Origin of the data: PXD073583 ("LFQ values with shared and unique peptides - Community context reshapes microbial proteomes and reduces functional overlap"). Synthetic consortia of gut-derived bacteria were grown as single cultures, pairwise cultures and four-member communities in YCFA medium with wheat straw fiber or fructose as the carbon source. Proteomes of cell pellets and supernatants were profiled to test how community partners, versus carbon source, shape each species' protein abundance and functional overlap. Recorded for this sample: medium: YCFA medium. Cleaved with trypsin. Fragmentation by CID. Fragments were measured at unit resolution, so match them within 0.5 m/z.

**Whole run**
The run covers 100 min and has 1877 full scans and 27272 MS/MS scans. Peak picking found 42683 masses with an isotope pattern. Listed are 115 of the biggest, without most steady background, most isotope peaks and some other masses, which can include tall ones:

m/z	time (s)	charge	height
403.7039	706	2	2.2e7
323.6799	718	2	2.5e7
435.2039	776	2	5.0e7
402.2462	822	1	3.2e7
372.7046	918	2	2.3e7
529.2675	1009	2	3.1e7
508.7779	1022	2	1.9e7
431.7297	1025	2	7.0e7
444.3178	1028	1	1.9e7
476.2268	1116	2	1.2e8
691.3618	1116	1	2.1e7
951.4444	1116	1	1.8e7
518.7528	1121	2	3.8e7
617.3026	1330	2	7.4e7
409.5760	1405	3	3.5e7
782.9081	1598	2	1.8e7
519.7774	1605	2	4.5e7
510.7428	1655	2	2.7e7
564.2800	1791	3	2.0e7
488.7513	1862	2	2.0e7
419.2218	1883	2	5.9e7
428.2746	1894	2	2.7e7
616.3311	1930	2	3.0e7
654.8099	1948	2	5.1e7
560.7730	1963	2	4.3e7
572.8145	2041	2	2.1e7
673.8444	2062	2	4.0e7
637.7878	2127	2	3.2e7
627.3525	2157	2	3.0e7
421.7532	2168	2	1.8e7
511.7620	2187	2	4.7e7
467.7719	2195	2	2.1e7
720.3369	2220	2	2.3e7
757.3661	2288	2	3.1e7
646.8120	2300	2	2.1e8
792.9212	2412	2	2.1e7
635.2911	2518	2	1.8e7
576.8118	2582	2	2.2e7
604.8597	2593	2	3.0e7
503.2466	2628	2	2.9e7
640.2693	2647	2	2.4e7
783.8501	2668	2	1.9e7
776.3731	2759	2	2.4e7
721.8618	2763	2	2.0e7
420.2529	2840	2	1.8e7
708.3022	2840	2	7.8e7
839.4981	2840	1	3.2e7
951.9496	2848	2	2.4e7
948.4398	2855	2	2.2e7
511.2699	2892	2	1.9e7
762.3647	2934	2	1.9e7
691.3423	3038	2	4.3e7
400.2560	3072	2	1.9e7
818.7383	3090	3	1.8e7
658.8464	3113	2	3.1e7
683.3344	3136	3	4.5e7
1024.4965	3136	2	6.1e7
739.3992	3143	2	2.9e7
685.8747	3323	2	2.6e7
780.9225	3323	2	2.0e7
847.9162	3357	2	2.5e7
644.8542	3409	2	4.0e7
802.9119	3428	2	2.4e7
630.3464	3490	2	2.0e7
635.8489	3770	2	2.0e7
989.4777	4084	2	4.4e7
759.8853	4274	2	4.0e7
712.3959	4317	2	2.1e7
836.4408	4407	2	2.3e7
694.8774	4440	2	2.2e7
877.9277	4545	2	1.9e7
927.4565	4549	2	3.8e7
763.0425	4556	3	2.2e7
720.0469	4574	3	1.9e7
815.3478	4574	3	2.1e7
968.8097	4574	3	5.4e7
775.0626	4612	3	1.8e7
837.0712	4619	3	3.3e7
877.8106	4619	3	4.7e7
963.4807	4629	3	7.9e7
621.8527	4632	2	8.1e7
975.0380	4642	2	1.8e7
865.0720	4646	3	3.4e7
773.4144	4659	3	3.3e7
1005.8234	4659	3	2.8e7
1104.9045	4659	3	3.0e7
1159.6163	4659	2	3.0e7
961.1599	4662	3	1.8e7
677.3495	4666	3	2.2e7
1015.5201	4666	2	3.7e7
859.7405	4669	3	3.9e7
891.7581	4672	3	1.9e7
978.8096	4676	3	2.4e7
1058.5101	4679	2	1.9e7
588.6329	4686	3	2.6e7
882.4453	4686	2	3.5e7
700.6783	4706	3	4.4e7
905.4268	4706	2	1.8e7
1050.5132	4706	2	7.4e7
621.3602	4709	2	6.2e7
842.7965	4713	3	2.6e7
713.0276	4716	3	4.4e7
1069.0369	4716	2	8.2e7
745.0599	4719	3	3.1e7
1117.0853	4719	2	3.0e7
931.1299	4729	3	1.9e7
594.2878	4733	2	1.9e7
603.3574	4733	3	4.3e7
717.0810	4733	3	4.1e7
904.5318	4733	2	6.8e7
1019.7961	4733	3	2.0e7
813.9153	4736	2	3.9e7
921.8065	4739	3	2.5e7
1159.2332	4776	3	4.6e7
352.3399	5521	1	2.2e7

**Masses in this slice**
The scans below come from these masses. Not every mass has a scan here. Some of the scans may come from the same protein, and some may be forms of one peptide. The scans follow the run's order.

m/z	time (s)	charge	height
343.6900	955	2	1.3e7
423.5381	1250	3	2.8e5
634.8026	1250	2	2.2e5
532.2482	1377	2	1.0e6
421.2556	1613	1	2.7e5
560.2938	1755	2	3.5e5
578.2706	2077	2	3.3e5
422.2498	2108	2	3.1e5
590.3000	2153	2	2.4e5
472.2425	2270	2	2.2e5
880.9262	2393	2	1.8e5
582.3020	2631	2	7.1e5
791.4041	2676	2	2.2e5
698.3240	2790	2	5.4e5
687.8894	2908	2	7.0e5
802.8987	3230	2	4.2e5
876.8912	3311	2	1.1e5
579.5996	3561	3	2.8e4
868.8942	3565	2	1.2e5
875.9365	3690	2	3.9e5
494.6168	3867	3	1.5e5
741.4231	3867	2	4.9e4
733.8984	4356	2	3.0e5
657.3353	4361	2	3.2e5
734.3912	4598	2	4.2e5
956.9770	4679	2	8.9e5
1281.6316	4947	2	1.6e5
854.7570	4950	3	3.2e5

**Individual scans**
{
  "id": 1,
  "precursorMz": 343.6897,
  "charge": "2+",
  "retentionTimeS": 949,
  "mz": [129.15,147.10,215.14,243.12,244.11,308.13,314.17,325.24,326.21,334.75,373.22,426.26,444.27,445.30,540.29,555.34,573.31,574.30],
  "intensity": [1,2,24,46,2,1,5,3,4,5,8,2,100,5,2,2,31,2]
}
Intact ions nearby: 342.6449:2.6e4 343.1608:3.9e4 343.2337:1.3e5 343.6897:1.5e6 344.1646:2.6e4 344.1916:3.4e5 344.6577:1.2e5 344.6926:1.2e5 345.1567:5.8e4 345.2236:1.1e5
Possible peptides:
1) LETGVAP | possible, 45%
Matched peaks:
a(2)	215.14
b(2)	243.12
y(4)-H2O	325.24
b(3)-H2O	326.21
precursor-H2O²⁺	334.75
a(4)	373.22
y(5)-H2O	426.26
y(5)	444.27
y(5) iso1	445.30
y(6)-H2O	555.34
y(6)	573.31
y(6) iso1	574.30

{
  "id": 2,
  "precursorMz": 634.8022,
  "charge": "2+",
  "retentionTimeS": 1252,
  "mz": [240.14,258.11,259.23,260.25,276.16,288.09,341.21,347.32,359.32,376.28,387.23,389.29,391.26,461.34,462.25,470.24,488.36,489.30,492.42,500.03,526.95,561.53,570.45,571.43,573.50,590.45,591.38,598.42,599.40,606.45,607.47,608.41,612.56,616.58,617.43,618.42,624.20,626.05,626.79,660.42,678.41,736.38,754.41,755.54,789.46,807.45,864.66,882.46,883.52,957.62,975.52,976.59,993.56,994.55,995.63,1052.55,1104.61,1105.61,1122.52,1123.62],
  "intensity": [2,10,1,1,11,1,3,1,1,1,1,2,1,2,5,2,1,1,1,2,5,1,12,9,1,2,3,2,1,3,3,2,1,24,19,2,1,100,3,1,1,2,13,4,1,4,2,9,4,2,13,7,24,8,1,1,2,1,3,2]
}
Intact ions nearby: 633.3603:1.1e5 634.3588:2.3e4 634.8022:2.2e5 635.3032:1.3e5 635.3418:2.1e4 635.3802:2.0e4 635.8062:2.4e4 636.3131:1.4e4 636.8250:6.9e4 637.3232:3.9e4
Possible peptides:
1) ESGIKYEADEK | confident, 99%
Matched peaks:
y(2)-H2O or b(5)²⁺	258.11
y(2)	276.16
y(4)	462.25
y(9)²⁺	526.95
y(10)²⁺	570.45
y(5)	591.38
precursor-H2O²⁺	626.05
y(6)	754.41
y(6) iso1	755.54
b(7)	807.45
y(7)	882.46
y(7) iso1	883.52
b(9)-H2O	975.52
b(9)	993.56
b(9) iso1	994.55
b(10)	1122.52
b(10) iso1	1123.62

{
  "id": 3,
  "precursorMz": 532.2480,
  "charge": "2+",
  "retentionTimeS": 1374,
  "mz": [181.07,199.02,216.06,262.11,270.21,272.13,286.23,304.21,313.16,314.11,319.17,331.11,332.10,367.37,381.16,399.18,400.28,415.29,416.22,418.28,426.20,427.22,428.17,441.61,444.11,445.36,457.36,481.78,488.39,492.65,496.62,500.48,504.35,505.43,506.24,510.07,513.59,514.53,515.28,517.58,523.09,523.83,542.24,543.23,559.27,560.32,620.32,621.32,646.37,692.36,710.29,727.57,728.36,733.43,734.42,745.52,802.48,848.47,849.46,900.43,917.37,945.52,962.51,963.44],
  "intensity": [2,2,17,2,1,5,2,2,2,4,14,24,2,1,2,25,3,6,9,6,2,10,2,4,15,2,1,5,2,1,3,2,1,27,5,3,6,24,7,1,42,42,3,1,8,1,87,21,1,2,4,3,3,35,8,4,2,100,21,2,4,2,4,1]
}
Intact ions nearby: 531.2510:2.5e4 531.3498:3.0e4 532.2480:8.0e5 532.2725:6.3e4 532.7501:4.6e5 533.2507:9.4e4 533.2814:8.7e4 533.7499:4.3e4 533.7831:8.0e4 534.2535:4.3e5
Possible peptides:
1) TNDIDSVGDK | confident, 99%
Matched peaks:
b(2)-NH3	199.02
b(2)	216.06
b(3)-H2O	313.16
b(3)-NH3	314.11
y(3)	319.17
b(3)	331.11
a(4)	416.22
y(4)	418.28
b(4)-H2O	426.20
b(4)-NH3	427.22
b(4)-NH3 iso1	428.17
b(4)	444.11
y(9)²⁺	481.78
y(5)	505.43
y(5) iso1	506.24
precursor-H2O²⁺	523.09
b(5)-NH3	542.24
b(5)-NH3 iso1	543.23
b(5)	559.27
b(5) iso1	560.32
y(6)	620.32
y(6) iso1	621.32
b(7)-NH3	728.36
y(7)	733.43
y(7) iso1	734.42
b(7)	745.52
y(8)	848.47
y(8) iso1	849.46
b(9)	917.37
y(9)	962.51
y(9) iso1	963.44

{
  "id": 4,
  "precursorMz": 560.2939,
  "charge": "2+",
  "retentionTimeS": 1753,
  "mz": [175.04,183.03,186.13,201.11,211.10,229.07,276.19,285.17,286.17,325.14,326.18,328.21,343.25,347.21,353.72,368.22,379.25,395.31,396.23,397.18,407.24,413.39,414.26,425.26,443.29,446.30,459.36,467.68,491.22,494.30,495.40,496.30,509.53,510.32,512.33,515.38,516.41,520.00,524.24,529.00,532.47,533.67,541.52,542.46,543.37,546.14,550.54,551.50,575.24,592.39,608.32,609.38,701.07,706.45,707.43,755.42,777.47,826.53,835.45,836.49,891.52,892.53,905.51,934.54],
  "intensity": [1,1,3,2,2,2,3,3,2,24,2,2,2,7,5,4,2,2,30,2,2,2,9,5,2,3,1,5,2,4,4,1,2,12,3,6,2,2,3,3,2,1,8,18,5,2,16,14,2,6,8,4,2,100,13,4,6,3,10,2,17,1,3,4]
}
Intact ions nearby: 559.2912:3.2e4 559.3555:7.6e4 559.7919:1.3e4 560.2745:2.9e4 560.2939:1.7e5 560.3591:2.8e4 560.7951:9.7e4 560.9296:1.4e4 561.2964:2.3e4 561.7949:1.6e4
Possible peptides:
1) EVNAPVYATR | confident, 99%
Matched peaks:
a(2)	201.11
b(2)-H2O	211.10
b(2)	229.07
y(2)	276.19
b(3)-H2O	325.14
b(3)	343.25
y(3)	347.21
y(6)²⁺	353.72
b(4)-H2O	396.23
b(4)	414.26
y(8)²⁺	446.30
b(5)-NH3	494.30
y(4)	510.32
y(6)	706.45
y(6) iso1	707.43
b(7)-H2O	755.42
y(7)	777.47
b(8)-H2O	826.53
y(8)	891.52
y(8) iso1	892.53

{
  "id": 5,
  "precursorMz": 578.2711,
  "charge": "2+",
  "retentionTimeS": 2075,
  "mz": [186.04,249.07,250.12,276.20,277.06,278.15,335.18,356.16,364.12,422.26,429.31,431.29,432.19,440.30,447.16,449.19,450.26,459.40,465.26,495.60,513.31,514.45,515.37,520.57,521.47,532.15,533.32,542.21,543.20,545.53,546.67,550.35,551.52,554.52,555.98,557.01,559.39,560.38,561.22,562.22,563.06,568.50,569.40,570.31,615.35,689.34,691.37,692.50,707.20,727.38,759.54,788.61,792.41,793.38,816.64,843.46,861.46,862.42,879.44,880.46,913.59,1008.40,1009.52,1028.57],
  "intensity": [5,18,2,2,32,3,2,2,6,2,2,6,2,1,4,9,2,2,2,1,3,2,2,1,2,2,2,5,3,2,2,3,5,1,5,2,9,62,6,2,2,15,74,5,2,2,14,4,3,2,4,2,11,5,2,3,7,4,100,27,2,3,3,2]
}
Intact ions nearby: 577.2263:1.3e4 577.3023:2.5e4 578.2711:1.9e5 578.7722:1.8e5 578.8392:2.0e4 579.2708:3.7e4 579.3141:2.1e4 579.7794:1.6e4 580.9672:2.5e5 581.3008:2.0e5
Possible peptides:
1) FESTLENGMK | confident, 99%
Matched peaks:
a(2)	249.07
b(2)	277.06
y(2)	278.15
y(3)	335.18
b(3)	364.12
b(4)-H2O	447.16
y(4)	449.19
y(4) iso1	450.26
b(4)	465.26
a(5)	550.35
precursor-H2O²⁺	569.40
b(6)-H2O	689.34
y(6)	691.37
y(6) iso1	692.50
b(6)	707.20
y(7)	792.41
y(8)	879.44
y(8) iso1	880.46
y(9)	1008.40

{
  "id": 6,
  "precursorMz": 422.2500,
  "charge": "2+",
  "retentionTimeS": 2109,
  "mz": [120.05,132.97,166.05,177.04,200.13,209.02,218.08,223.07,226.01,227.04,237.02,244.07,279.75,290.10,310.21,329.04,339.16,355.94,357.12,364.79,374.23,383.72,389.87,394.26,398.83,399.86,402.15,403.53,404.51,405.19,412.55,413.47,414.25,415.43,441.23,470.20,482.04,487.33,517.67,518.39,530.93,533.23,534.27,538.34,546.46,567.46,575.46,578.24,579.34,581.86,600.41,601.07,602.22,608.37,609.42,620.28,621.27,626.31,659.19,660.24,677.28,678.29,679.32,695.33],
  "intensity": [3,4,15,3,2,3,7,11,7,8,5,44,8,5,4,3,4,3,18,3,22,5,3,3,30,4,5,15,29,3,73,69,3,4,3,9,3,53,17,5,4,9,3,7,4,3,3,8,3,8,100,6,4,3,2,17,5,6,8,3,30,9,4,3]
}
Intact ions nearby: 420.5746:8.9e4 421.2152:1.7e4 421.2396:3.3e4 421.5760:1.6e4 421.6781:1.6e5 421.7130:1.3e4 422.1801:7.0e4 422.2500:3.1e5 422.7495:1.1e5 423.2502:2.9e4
Possible peptides:
1) DQILGVAK | probable, 85%
Matched peaks:
y(2)-H2O	200.13
y(2)	218.08
b(2)-H2O	226.01
b(2)-NH3	227.04
b(2)	244.07
b(3)-H2O	339.16
b(3)	357.12
y(4)	374.23
b(4)	470.20
y(5)	487.33
y(6)	600.41
b(6)-H2O	608.37
b(6)	626.31

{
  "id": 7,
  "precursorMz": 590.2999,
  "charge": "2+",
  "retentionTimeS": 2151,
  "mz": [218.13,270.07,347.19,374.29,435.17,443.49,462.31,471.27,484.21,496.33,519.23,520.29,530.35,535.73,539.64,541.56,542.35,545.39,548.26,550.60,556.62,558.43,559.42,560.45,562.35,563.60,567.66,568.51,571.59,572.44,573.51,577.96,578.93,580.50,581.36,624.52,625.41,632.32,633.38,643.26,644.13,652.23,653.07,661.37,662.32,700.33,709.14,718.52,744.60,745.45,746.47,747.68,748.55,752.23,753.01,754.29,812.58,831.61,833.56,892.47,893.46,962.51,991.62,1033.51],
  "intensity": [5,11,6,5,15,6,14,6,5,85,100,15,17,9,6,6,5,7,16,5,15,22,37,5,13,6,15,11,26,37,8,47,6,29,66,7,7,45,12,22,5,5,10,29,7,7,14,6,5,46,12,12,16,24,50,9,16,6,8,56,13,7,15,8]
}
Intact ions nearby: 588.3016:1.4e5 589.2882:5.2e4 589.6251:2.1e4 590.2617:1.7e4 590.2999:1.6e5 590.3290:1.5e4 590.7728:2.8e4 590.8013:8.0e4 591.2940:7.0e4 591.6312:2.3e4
Possible peptides:
1) TSVM(ox)LIGDEAK | confident, 99%
Matched peaks:
y(2)	218.13
b(3)-H2O	270.07
y(3)	347.19
b(4)	435.17
y(4)	462.31
y(9)²⁺	496.33
y(5)	519.23
y(5) iso1	520.29
b(5)-H2O	530.35
b(5)	548.26
precursor-H2O²⁺	581.36
y(6)	632.32
y(6) iso1	633.38
b(6)-H2O	643.26
b(6)-H2O iso1	644.13
b(6)	661.37
b(6) iso1	662.32
b(7)-H2O	700.33
b(7)	718.52
y(7)	745.45
y(7) iso1	746.47
y(8)	892.47
y(8) iso1	893.46
b(9)	962.51
y(9)	991.62
b(10)	1033.51

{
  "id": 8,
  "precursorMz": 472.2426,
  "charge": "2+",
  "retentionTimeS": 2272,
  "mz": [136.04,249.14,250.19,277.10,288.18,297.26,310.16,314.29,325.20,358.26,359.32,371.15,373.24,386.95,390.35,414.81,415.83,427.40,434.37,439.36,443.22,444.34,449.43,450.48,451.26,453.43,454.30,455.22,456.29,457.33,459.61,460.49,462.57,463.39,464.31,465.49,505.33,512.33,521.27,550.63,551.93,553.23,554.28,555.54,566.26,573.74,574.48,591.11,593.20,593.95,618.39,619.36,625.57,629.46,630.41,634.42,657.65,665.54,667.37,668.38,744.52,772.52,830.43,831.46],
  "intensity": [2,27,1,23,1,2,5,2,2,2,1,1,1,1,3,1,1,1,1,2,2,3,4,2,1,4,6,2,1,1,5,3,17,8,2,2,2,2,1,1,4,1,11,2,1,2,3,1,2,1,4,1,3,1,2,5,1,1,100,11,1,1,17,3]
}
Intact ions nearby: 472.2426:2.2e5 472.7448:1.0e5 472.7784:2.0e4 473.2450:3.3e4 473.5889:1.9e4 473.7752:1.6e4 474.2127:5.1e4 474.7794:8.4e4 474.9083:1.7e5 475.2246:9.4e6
Possible peptides:
1) IYIDEYK | confident, 98%
Matched peaks:
Y immonium	136.04
a(2)	249.14
b(2)	277.10
y(2)	310.16
b(3)	390.35
y(3)	439.36
b(4)	505.33
y(4)	554.28
b(5)	634.42
y(5)	667.37
y(5) iso1	668.38
y(6)	830.43
y(6) iso1	831.46

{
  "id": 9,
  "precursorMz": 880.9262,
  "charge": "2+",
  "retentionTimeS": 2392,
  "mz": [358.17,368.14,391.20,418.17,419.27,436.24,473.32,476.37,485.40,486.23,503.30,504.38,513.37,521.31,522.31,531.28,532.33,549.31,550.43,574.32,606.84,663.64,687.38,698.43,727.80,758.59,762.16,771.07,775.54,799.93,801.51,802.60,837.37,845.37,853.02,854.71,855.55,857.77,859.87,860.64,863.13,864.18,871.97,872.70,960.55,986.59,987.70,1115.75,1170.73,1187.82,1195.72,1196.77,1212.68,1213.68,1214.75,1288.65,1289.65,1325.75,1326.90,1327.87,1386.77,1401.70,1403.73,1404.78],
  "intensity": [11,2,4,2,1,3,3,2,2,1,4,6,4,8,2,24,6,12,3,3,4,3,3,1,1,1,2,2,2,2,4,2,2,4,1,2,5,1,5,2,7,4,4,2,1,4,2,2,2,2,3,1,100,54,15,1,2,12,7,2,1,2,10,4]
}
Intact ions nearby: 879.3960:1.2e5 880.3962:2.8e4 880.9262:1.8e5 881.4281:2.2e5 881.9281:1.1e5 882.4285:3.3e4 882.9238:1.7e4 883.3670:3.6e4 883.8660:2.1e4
Possible peptides:
1) YGSGALPENANITDPNK | confident, 99%
Matched peaks:
y(3)	358.17
b(5)	436.24
y(4)	473.32
a(6)	521.31
b(6)-H2O	531.28
b(6)	549.31
b(6) iso1	550.43
y(5)	574.32
y(11)²⁺	606.84
y(12)²⁺	663.64
y(6)	687.38
y(15)²⁺	771.07
y(7)	801.51
y(7) iso1	802.60
y(8)-NH3	855.55
precursor-H2O²⁺	871.97
b(10)	960.55
y(9)	986.59
y(9) iso1	987.70
b(12)-NH3	1170.73
y(11)-NH3	1195.72
y(11)-NH3 iso1	1196.77
y(11)	1212.68
y(11) iso1	1213.68
b(13)	1288.65
y(12)	1325.75
y(12) iso1	1326.90
b(14)	1403.73
b(14) iso1	1404.78

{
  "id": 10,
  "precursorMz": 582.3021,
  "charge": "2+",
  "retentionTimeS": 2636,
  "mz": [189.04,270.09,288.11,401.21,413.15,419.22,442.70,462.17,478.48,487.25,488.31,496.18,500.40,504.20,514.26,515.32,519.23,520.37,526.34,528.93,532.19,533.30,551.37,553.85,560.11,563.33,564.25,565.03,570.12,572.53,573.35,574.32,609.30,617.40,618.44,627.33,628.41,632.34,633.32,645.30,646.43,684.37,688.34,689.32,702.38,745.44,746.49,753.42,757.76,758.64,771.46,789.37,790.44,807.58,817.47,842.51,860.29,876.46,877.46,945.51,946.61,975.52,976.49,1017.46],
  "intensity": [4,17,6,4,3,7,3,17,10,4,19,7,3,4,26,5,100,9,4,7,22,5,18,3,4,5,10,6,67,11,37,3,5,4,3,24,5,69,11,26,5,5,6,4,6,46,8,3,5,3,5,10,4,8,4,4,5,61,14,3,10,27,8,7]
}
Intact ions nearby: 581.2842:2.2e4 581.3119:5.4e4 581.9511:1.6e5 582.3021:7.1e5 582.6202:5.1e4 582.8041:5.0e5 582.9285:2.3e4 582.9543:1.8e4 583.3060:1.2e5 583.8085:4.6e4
Against scan 7, the neutral mass is about 16.00 Da lighter. Recurring here: that scan's y(4), y(5), y(6) and y(7). Moved by the same mass: scan 7's b(4) to 419.22, b(5) to 532.19, b(6) to 645.30, b(7) to 702.38, b(10) to 1017.46.
Possible peptides:
1) TSVMLIGDEAK | confident, 99%
Matched peaks:
b(2)	189.04
b(3)-H2O	270.09
b(3)	288.11
b(4)-H2O	401.21
b(4)	419.22
y(4)	462.17
y(9)²⁺	488.31
b(5)-H2O	514.26
b(5)-H2O iso1	515.32
y(5)	519.23
y(5) iso1	520.37
b(5)	532.19
b(5) iso1	533.30
precursor-H2O²⁺	573.35
a(6)	617.40
b(6)-H2O	627.33
b(6)-H2O iso1	628.41
y(6)	632.34
y(6) iso1	633.32
b(6)	645.30
b(6) iso1	646.43
b(7)-H2O	684.37
b(7)	702.38
y(7)	745.44
y(7) iso1	746.49
a(8)	789.37
b(8)	817.47
y(8)	876.46
y(8) iso1	877.46
y(9)	975.52
y(9) iso1	976.49
b(10)	1017.46

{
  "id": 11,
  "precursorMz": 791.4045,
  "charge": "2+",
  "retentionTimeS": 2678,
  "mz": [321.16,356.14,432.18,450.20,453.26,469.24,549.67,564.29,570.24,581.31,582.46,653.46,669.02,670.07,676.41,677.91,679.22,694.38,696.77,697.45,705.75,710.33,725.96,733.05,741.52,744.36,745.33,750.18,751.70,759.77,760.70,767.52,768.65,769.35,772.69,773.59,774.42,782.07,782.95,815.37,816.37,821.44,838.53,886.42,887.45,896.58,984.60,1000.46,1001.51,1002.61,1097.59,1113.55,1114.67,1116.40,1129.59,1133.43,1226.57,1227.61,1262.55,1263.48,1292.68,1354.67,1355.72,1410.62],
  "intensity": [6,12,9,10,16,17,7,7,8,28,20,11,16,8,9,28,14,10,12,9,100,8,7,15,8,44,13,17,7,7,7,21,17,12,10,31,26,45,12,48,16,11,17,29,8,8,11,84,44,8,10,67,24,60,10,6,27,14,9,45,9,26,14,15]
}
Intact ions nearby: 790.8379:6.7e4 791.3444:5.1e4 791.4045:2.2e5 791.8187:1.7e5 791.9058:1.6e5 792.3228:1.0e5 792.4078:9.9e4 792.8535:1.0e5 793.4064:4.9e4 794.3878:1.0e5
Possible peptides:
1) VQQIINAAYQYDR | confident, 99%
Matched peaks:
b(3)	356.14
y(3)	453.26
b(4)	469.24
y(4)	581.31
y(11)²⁺	677.91
y(5)	744.36
y(5) iso1	745.33
b(7)	767.52
precursor-H2O²⁺	782.07
y(6)	815.37
y(6) iso1	816.37
b(8)-NH3	821.44
b(8)	838.53
y(7)	886.42
y(7) iso1	887.45
b(9)-NH3	984.60
y(8)	1000.46
y(9)	1113.55
y(9) iso1	1114.67
b(10)	1129.59
y(10)	1226.57
y(10) iso1	1227.61
b(11)	1292.68
y(11)	1354.67
y(11) iso1	1355.72

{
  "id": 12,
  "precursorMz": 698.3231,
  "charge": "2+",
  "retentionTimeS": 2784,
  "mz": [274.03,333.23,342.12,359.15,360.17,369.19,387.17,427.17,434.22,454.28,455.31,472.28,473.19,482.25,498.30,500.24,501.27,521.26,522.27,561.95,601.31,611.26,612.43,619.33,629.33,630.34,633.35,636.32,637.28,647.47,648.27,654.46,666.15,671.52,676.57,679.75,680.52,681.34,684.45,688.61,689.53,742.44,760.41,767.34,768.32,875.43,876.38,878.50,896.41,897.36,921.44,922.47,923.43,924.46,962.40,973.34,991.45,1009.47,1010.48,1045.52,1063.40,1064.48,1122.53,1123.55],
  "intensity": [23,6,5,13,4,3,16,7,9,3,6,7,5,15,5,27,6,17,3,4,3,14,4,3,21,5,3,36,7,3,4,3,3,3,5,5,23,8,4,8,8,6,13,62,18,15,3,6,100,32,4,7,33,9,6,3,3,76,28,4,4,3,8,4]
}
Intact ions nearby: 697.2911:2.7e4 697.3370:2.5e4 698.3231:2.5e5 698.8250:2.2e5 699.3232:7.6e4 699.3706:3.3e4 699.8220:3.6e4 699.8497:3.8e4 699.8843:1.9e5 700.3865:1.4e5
Possible peptides:
1) TGDILEMDSTSAR | confident, 99%
Matched peaks:
b(3)	274.03
y(3)	333.23
a(4)	359.15
b(4)-H2O	369.19
b(4)	387.17
y(4)	434.22
a(5)	472.28
b(5)-H2O	482.25
b(5)	500.24
b(5) iso1	501.27
y(5)	521.26
y(5) iso1	522.27
a(6)	601.31
b(6)-H2O	611.26
b(6)-H2O iso1	612.43
b(6)	629.33
b(6) iso1	630.34
y(6)	636.32
y(6) iso1	637.28
b(7)-H2O	742.44
b(7)	760.41
y(7)	767.34
y(7) iso1	768.32
b(8)	875.43
b(8) iso1	876.38
y(8)	896.41
y(8) iso1	897.36
b(9)	962.40
y(9)-H2O	991.45
y(9)	1009.47
y(9) iso1	1010.48
b(10)-H2O	1045.52
b(10)	1063.40
b(10) iso1	1064.48

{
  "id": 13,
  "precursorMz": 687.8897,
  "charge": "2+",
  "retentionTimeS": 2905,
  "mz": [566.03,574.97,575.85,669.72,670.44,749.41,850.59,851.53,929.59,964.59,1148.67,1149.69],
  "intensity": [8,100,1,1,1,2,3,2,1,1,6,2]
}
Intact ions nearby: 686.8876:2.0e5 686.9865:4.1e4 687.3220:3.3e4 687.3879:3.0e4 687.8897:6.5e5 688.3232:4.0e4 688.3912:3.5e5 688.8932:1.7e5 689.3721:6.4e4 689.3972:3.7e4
Possible peptides:
1) LLPSNTGAGYILR | probable, 90%
Matched peaks:
y(11)-H2O²⁺	566.03
y(11)²⁺	574.97
y(8)	850.59
y(8) iso1	851.53
y(11)	1148.67
y(11) iso1	1149.69

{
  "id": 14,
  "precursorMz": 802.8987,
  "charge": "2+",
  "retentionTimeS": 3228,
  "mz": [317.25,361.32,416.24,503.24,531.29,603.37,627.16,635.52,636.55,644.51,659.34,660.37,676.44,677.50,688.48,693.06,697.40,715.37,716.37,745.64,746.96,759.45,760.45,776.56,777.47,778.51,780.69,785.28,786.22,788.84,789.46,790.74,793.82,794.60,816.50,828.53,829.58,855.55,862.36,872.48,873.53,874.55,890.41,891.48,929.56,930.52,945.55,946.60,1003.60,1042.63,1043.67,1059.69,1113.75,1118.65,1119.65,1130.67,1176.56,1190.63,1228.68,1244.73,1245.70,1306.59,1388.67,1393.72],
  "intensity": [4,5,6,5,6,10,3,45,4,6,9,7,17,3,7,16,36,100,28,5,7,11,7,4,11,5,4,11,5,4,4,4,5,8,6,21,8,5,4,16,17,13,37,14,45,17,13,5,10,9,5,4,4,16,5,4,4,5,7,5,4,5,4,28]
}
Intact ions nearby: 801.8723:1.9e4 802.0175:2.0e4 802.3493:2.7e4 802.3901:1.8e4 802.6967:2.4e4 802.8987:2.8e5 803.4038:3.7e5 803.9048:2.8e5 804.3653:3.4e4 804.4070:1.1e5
Possible peptides:
1) YNVDAITLPDSPSGR | confident, 99%
Matched peaks:
y(4)	416.24
y(5)	503.24
b(6)-NH3	659.34
b(6)	676.44
b(6) iso1	677.50
y(7)-H2O	697.40
y(7)	715.37
y(7) iso1	716.37
b(7)-H2O	759.45
b(7)	777.47
b(7) iso1	778.51
y(8)	828.53
y(8) iso1	829.58
b(8)-H2O	872.48
b(8)-NH3	873.53
b(8)	890.41
b(8) iso1	891.48
y(9)	929.56
y(9) iso1	930.52
y(10)	1042.63
y(10) iso1	1043.67
y(11)	1113.75
y(12)	1228.68

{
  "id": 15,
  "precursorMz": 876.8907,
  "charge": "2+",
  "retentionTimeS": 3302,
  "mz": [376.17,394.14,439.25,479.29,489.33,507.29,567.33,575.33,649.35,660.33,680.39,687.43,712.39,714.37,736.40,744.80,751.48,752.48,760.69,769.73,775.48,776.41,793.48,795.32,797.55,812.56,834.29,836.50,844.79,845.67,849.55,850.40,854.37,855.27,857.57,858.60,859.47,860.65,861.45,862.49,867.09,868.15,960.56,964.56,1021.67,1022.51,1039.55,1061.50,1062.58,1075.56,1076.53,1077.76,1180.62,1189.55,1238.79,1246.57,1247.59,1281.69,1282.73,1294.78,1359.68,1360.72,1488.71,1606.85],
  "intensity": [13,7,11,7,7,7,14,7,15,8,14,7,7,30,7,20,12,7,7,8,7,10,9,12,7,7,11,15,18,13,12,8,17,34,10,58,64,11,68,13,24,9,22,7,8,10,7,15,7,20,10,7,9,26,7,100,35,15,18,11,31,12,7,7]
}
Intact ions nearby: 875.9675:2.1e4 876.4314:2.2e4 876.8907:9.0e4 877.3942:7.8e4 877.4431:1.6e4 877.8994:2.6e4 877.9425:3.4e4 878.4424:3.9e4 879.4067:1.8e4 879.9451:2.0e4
Possible peptides:
1) YTEIGNDVFM(ox)QYEK | confident, 99%
Matched peaks:
b(3)-H2O	376.17
b(3)	394.14
y(3)	439.25
a(4)	479.29
b(4)-H2O	489.33
b(4)	507.29
y(4)	567.33
b(6)-H2O	660.33
y(11)²⁺	680.39
y(5)	714.37
y(12)²⁺	744.80
b(7)-H2O	775.48
b(7)-NH3	776.41
b(7)	793.48
y(13)²⁺	795.32
y(6)	861.45
y(6) iso1	862.49
y(7)	960.56
b(9)-NH3	1022.51
b(9)	1039.55
y(8)	1075.56
y(8) iso1	1076.53
y(9)	1189.55
y(10)	1246.57
y(10) iso1	1247.59
y(11)	1359.68
y(11) iso1	1360.72
y(12)	1488.71
b(13)	1606.85

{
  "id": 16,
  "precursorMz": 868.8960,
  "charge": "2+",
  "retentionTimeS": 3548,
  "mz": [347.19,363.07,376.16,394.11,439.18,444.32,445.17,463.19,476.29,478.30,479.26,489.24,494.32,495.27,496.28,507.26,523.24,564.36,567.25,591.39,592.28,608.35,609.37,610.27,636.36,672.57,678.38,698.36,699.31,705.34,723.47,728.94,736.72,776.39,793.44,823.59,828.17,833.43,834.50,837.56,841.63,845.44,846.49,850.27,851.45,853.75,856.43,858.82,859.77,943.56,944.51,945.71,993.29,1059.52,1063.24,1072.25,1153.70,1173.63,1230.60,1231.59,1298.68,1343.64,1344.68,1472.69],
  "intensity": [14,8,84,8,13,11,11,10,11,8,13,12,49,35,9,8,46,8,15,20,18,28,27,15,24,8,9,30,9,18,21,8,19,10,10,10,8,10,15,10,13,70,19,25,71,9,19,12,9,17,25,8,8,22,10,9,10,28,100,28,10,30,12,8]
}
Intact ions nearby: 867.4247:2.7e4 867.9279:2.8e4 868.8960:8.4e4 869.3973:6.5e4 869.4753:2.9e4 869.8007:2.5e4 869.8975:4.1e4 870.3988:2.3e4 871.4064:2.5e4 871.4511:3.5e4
Relative to scan 15, the neutral mass is about 15.99 Da lighter. Recurring here: that scan's b(3), b(4), b(7), y(3) and y(4). Moved by the same mass: that scan's y(5) to 698.36, y(6) to 845.44, y(7) to 944.51, y(8) to 1059.52, y(9) to 1173.63.
Possible peptides:
1) YTEIGNDVFMQYEK | confident, 99%
Matched peaks:
b(3)-H2O	376.16
b(3)	394.11
y(3)	439.18
a(4)	479.26
b(4)-H2O	489.24
b(4)	507.26
b(5)	564.36
y(4)	567.25
y(11)²⁺	672.57
b(6)	678.38
y(5)	698.36
y(5) iso1	699.31
b(7)-NH3	776.39
b(7)	793.44
y(6)	845.44
y(6) iso1	846.49
y(7)	944.51
y(8)	1059.52
y(9)	1173.63
y(10)	1230.60
y(10) iso1	1231.59
b(11)	1298.68
y(11)	1343.64
y(11) iso1	1344.68
y(12)	1472.69

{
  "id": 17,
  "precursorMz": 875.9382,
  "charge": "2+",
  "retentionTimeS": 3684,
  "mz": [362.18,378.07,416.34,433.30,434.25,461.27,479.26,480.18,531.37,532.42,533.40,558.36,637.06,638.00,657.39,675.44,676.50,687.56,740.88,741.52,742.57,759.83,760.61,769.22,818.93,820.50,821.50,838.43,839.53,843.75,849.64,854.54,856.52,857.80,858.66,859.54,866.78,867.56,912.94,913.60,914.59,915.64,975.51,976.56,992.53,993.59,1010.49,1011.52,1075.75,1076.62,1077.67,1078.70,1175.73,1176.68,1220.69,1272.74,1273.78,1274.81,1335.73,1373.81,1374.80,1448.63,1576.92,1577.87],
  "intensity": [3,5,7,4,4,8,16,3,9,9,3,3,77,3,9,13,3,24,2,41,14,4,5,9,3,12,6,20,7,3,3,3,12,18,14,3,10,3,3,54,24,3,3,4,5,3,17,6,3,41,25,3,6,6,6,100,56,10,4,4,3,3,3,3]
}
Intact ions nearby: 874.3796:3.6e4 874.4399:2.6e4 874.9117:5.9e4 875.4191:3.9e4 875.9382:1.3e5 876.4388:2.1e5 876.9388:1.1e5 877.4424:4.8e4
Possible peptides:
1) VDYTPVYGDPIDLQR | confident, 99%
Matched peaks:
y(3)	416.34
b(4)-H2O	461.27
b(4)	479.26
b(4) iso1	480.18
y(4)	531.37
b(5)-H2O	558.36
y(11)²⁺	637.06
b(6)-H2O	657.39
b(6)	675.44
b(6) iso1	676.50
y(12)²⁺	687.56
y(6)	741.52
y(6) iso1	742.57
y(13)²⁺	769.22
b(7)-H2O	820.50
b(7)-H2O iso1	821.50
b(7)	838.43
y(7)	856.52
precursor-H2O²⁺	866.78
y(8)	913.60
y(8) iso1	914.59
b(9)-H2O	992.53
b(9)-H2O iso1	993.59
b(9)	1010.49
b(9) iso1	1011.52
y(9)	1076.62
y(9) iso1	1077.67
y(10)	1175.73
y(10) iso1	1176.68
b(11)	1220.69
y(11)	1272.74
y(11) iso1	1273.78
b(12)	1335.73
y(12)	1373.81
y(12) iso1	1374.80
b(13)	1448.63
b(14)	1576.92
b(14) iso1	1577.87

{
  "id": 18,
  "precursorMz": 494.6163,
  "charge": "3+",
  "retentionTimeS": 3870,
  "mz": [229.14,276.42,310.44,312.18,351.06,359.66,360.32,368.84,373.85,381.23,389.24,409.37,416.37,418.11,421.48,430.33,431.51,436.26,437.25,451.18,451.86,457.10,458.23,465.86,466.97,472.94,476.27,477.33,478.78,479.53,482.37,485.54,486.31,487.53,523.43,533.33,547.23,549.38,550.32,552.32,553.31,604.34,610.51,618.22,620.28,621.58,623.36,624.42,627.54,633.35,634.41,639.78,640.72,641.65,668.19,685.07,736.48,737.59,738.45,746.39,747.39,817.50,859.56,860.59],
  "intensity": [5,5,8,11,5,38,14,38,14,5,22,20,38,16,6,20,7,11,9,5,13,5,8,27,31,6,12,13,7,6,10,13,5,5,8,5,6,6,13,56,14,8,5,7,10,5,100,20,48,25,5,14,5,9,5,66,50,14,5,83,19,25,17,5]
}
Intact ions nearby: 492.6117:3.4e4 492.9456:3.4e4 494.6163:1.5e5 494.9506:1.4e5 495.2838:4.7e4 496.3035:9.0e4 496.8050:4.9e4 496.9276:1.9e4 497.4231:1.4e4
Possible peptides:
1) IDLHAPVIAYIEK | confident, 99%
Matched peaks:
b(2)	229.14
y(5)²⁺	312.18
y(6)²⁺	368.84
b(7)²⁺	373.85
y(3)	389.24
y(7)-H2O²⁺	409.37
b(8)²⁺	430.33
b(9)²⁺	465.86
y(8)²⁺	466.97
b(10)²⁺	547.23
b(5)	550.32
y(4)	552.32
y(4) iso1	553.31
y(5)	623.36
y(5) iso1	624.42
y(11)²⁺	627.54
y(12)²⁺	685.07
y(6)	736.48
y(6) iso1	737.59
b(7)	746.39
b(7) iso1	747.39
y(7)-H2O	817.50
b(8)	859.56
b(8) iso1	860.59

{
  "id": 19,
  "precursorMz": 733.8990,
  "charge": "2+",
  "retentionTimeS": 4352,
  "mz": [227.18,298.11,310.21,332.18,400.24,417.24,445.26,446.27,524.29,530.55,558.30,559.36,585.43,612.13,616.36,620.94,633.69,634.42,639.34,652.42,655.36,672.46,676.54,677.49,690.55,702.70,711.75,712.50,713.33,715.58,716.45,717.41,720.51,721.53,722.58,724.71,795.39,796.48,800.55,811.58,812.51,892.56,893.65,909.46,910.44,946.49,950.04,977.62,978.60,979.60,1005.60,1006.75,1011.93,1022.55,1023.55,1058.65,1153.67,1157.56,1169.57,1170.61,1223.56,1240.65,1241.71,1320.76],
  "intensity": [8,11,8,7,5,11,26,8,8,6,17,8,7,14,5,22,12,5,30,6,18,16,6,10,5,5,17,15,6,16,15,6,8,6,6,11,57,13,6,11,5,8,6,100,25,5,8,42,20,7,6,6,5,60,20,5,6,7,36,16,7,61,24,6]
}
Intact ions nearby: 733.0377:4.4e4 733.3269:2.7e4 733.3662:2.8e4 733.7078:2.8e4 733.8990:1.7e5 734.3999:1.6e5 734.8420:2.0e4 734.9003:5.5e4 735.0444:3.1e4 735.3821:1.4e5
Possible peptides:
1) ILAFLNGVDDVYK | confident, 99%
Matched peaks:
b(2)	227.18
b(3)	298.11
y(2)	310.21
a(4)	417.24
b(4)	445.26
b(4) iso1	446.27
y(4)	524.29
b(5)	558.30
b(5) iso1	559.36
y(10)²⁺	585.43
y(11)²⁺	620.94
y(5)	639.34
b(6)-NH3	655.36
b(6)	672.46
y(12)²⁺	677.49
y(7)	795.39
y(7) iso1	796.48
a(8)	800.55
b(8)-NH3	811.58
b(8)-NH3 iso1	812.51
y(8)	909.46
y(8) iso1	910.44
y(9)-NH3	1005.60
y(9)	1022.55
y(9) iso1	1023.55
b(10)	1058.65
b(11)	1157.56
y(10)	1169.57
y(10) iso1	1170.61
y(11)-NH3	1223.56
y(11)	1240.65
y(11) iso1	1241.71
b(12)	1320.76

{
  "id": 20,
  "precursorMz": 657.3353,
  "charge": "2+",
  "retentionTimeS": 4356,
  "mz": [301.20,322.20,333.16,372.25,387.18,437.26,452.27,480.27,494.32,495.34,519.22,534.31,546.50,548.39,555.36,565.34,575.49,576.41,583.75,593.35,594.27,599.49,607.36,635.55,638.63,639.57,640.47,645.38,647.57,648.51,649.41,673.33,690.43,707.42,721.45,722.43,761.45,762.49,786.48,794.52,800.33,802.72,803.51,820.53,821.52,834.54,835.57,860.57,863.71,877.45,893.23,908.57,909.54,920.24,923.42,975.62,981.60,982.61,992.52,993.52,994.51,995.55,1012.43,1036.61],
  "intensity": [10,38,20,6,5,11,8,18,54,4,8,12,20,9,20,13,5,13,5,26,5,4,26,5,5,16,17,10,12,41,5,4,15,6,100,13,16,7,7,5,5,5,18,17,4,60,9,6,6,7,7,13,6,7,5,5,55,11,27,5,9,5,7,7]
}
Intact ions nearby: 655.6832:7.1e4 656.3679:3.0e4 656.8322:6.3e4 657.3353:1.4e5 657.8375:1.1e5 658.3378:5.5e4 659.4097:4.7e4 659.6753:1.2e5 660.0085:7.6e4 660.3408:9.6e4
Possible peptides:
1) FGQFINLGDFR | confident, 99%
Matched peaks:
y(2)	322.20
b(3)	333.16
y(3)	437.26
a(4)	452.27
b(4)	480.27
y(4)	494.32
y(4) iso1	495.34
y(9)-H2O²⁺	546.50
y(9)²⁺	555.36
a(5)	565.34
b(5)-NH3	576.41
b(5)	593.35
b(5) iso1	594.27
y(5)	607.36
precursor-H2O²⁺	648.51
b(6)-NH3	690.43
b(6)	707.42
y(6)	721.45
y(6) iso1	722.43
b(7)-NH3	803.51
b(7)	820.53
b(7) iso1	821.52
y(7)	834.54
y(7) iso1	835.57
b(8)-NH3	860.57
b(8)	877.45
y(8)	981.60
y(8) iso1	982.61
b(9)	992.52
b(9) iso1	993.52

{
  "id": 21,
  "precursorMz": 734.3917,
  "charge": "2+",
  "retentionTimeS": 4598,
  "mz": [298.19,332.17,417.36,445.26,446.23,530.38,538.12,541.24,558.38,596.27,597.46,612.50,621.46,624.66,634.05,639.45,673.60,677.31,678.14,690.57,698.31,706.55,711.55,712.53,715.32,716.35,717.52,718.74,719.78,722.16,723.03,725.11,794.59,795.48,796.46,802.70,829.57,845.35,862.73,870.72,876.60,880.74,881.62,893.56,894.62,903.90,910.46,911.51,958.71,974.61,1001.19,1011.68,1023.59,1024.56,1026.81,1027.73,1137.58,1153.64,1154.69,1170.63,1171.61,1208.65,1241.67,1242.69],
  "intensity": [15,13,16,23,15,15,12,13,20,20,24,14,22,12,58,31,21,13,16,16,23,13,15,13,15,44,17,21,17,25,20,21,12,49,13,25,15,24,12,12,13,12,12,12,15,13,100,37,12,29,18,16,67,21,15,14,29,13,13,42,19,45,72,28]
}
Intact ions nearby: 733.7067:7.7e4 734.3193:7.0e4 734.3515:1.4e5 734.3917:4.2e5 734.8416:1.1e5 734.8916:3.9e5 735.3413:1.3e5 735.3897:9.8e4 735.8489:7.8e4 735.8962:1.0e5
Relative to scan 19, the neutral mass is about 0.99 Da heavier. Shared peaks include scan 19's b(3), b(4), b(5), y(5) and y(7).
Possible peptides:
1) ILAFLN(deam)GVDDVYK | confident, 98%
Matched peaks:
b(3)	298.19
a(4)	417.36
b(4)	445.26
a(5)	530.38
b(5)	558.38
y(5)	639.45
y(12)²⁺	678.14
y(7)	795.48
y(7) iso1	796.46
b(8)	829.57
y(8)	910.46
y(8) iso1	911.51
y(9)	1023.59
y(9) iso1	1024.56
y(10)-NH3	1153.64
y(10)	1170.63
y(10) iso1	1171.61
y(11)	1241.67
y(11) iso1	1242.69

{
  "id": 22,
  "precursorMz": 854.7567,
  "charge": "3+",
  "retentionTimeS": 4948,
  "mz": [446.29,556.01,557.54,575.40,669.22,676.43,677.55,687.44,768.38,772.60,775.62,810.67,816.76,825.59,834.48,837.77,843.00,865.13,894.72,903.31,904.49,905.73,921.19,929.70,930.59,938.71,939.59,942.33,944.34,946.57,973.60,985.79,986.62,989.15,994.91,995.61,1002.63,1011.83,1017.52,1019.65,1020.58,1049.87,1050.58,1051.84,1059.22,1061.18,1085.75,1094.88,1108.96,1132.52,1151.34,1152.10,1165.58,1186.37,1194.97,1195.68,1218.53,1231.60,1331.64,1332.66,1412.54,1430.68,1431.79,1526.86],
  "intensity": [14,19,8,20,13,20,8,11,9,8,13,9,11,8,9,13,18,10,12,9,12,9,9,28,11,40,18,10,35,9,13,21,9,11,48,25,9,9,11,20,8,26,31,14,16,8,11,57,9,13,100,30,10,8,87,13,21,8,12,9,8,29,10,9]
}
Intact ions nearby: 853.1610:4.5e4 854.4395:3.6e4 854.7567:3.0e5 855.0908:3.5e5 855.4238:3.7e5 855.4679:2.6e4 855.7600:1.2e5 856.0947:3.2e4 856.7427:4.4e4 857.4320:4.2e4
Possible peptides:
1) ESDELIEDATDLVLDEVTEALSR | probable, 90%
Matched peaks:
y(4)	446.29
y(5)	575.40
y(6)	676.43
y(6) iso1	677.55
b(6)	687.44
y(7)	775.62
y(15)²⁺	816.76
y(16)-H2O²⁺	865.13
b(16)²⁺	894.72
y(8)	904.49
y(17)-H2O²⁺	929.70
y(17)²⁺	938.71
b(17)²⁺	944.34
y(18)²⁺ or b(18)²⁺	994.91
y(9)	1019.65
y(9) iso1	1020.58
y(19)²⁺	1051.84
b(19)²⁺	1059.22
b(20)-H2O²⁺	1085.75
b(20)²⁺	1094.88
y(10)	1132.52
b(21)²⁺	1151.34
b(22)-NH3²⁺	1186.37
b(22)²⁺	1194.97
b(11)	1218.53
y(11)	1231.60
b(12)	1331.64
b(12) iso1	1332.66
b(13)	1430.68
b(13) iso1	1431.79

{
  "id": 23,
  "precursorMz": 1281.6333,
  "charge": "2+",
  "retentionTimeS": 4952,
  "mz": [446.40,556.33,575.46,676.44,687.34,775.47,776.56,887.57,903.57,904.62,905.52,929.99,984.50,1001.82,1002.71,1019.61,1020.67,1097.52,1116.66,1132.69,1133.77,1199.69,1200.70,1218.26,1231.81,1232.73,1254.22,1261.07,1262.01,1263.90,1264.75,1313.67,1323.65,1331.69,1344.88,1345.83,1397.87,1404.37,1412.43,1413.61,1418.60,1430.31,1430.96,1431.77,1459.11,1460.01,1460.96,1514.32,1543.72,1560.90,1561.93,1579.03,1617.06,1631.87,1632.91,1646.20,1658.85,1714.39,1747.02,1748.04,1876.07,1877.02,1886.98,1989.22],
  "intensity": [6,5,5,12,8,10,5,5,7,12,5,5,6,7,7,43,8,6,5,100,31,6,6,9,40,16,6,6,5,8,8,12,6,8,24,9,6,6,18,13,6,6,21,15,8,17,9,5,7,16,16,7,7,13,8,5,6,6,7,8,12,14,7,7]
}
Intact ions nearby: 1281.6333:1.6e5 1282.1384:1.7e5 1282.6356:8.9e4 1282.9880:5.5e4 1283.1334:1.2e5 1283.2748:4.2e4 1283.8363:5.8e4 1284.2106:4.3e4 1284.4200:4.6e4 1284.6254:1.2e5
The same neutral mass as scan 22, in a different charge state and at about the same time. Recurring here: that scan's y(4), y(5), y(6), y(7), y(8), y(9), y(10) and y(11).
Possible peptides:
1) ESDELIEDATDLVLDEVTEALSR | probable, 90%
Matched peaks:
y(4)	446.40
b(5)-H2O	556.33
y(5)	575.46
y(6)	676.44
b(6)	687.34
y(7)	775.47
y(7) iso1	776.56
y(8)-NH3	887.57
a(8)	903.57
y(8)	904.62
y(8) iso1	905.52
b(9)-H2O	984.50
y(9)	1019.61
y(9) iso1	1020.67
y(10)	1132.69
y(10) iso1	1133.77
b(11)-H2O	1200.70
y(11)	1231.81
y(11) iso1	1232.73
b(12)-H2O	1313.67
b(12)	1331.69
y(12)	1344.88
y(12) iso1	1345.83
b(13)	1430.96
b(13) iso1	1431.77
y(13)	1460.01
y(13) iso1	1460.96
b(14)	1543.72
y(14)	1560.90
y(14) iso1	1561.93
y(15)	1631.87
y(15) iso1	1632.91
b(15)	1658.85
y(16)	1747.02
y(16) iso1	1748.04
y(17)	1876.07
y(17) iso1	1877.02
b(17)	1886.98
y(18)	1989.22

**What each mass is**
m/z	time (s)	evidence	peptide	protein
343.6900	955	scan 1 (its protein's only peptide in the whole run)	LETGVAP (only a guess)	Stage 0 sporulation protein A homolog (A0A413SCF0), if the peptide is right (rests on one peptide)
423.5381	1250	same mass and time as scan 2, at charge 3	ESGIKYEADEK	alaS
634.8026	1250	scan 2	ESGIKYEADEK	alaS
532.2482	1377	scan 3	TNDIDSVGDK	alaS
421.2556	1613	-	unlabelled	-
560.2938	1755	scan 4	EVNAPVYATR	rnj
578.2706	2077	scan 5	FESTLENGMK	alaS
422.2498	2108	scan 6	DQILGVAK	alaS
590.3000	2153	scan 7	TSVM(ox)LIGDEAK	alaS
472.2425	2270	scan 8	IYIDEYK	alaS
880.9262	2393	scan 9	YGSGALPENANITDPNK	Homocysteine S-methyltransferase (A0A1M5T5Z7)
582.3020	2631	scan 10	TSVMLIGDEAK	alaS
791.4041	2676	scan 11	VQQIINAAYQYDR	rnj
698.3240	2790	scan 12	TGDILEMDSTSAR	rnj
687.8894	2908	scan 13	LLPSNTGAGYILR	alaS
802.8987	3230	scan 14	YNVDAITLPDSPSGR	Homocysteine S-methyltransferase (A0A1M5T5Z7)
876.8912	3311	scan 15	YTEIGNDVFM(ox)QYEK	alaS
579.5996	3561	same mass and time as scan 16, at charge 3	YTEIGNDVFMQYEK	alaS
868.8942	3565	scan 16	YTEIGNDVFMQYEK	alaS
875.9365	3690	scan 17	VDYTPVYGDPIDLQR	rnj
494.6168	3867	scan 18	IDLHAPVIAYIEK	alaS
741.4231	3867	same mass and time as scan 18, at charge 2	IDLHAPVIAYIEK	alaS
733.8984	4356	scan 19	ILAFLNGVDDVYK	alaS
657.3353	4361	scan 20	FGQFINLGDFR	rnj
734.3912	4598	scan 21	ILAFLN(deam)GVDDVYK	alaS
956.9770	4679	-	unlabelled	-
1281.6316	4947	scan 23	ESDELIEDATDLVLDEVTEALSR	rnj
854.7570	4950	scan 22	ESDELIEDATDLVLDEVTEALSR	rnj

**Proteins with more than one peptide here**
- Scans 2, 3, 5, 6, 7, 8, 10, 13, 15, 16, 18, 19 and 21: 10 peptides of Alanine--tRNA ligase (alaS, A0A1M5ZIY5, Butyrivibrio fibrisolvens). These scans cover residues 72-81, 198-211, 234-270, 284-307, 325-339 and 363-372 of its 884 residues.
- Scans 4, 11, 12, 17, 20, 22 and 23: 6 peptides of Ribonuclease J (rnj, A0A1M5Z8Q9, Butyrivibrio fibrisolvens). These scans cover residues 93-102, 128-138, 171-185, 244-256, 421-433 and 499-521 of its 558 residues.
- Scans 9 and 14: 2 peptides of Homocysteine S-methyltransferase (SAMN02745229_00495, A0A1M5T5Z7, Butyrivibrio fibrisolvens). These scans cover residues 26-42 and 364-378 of its 612 residues.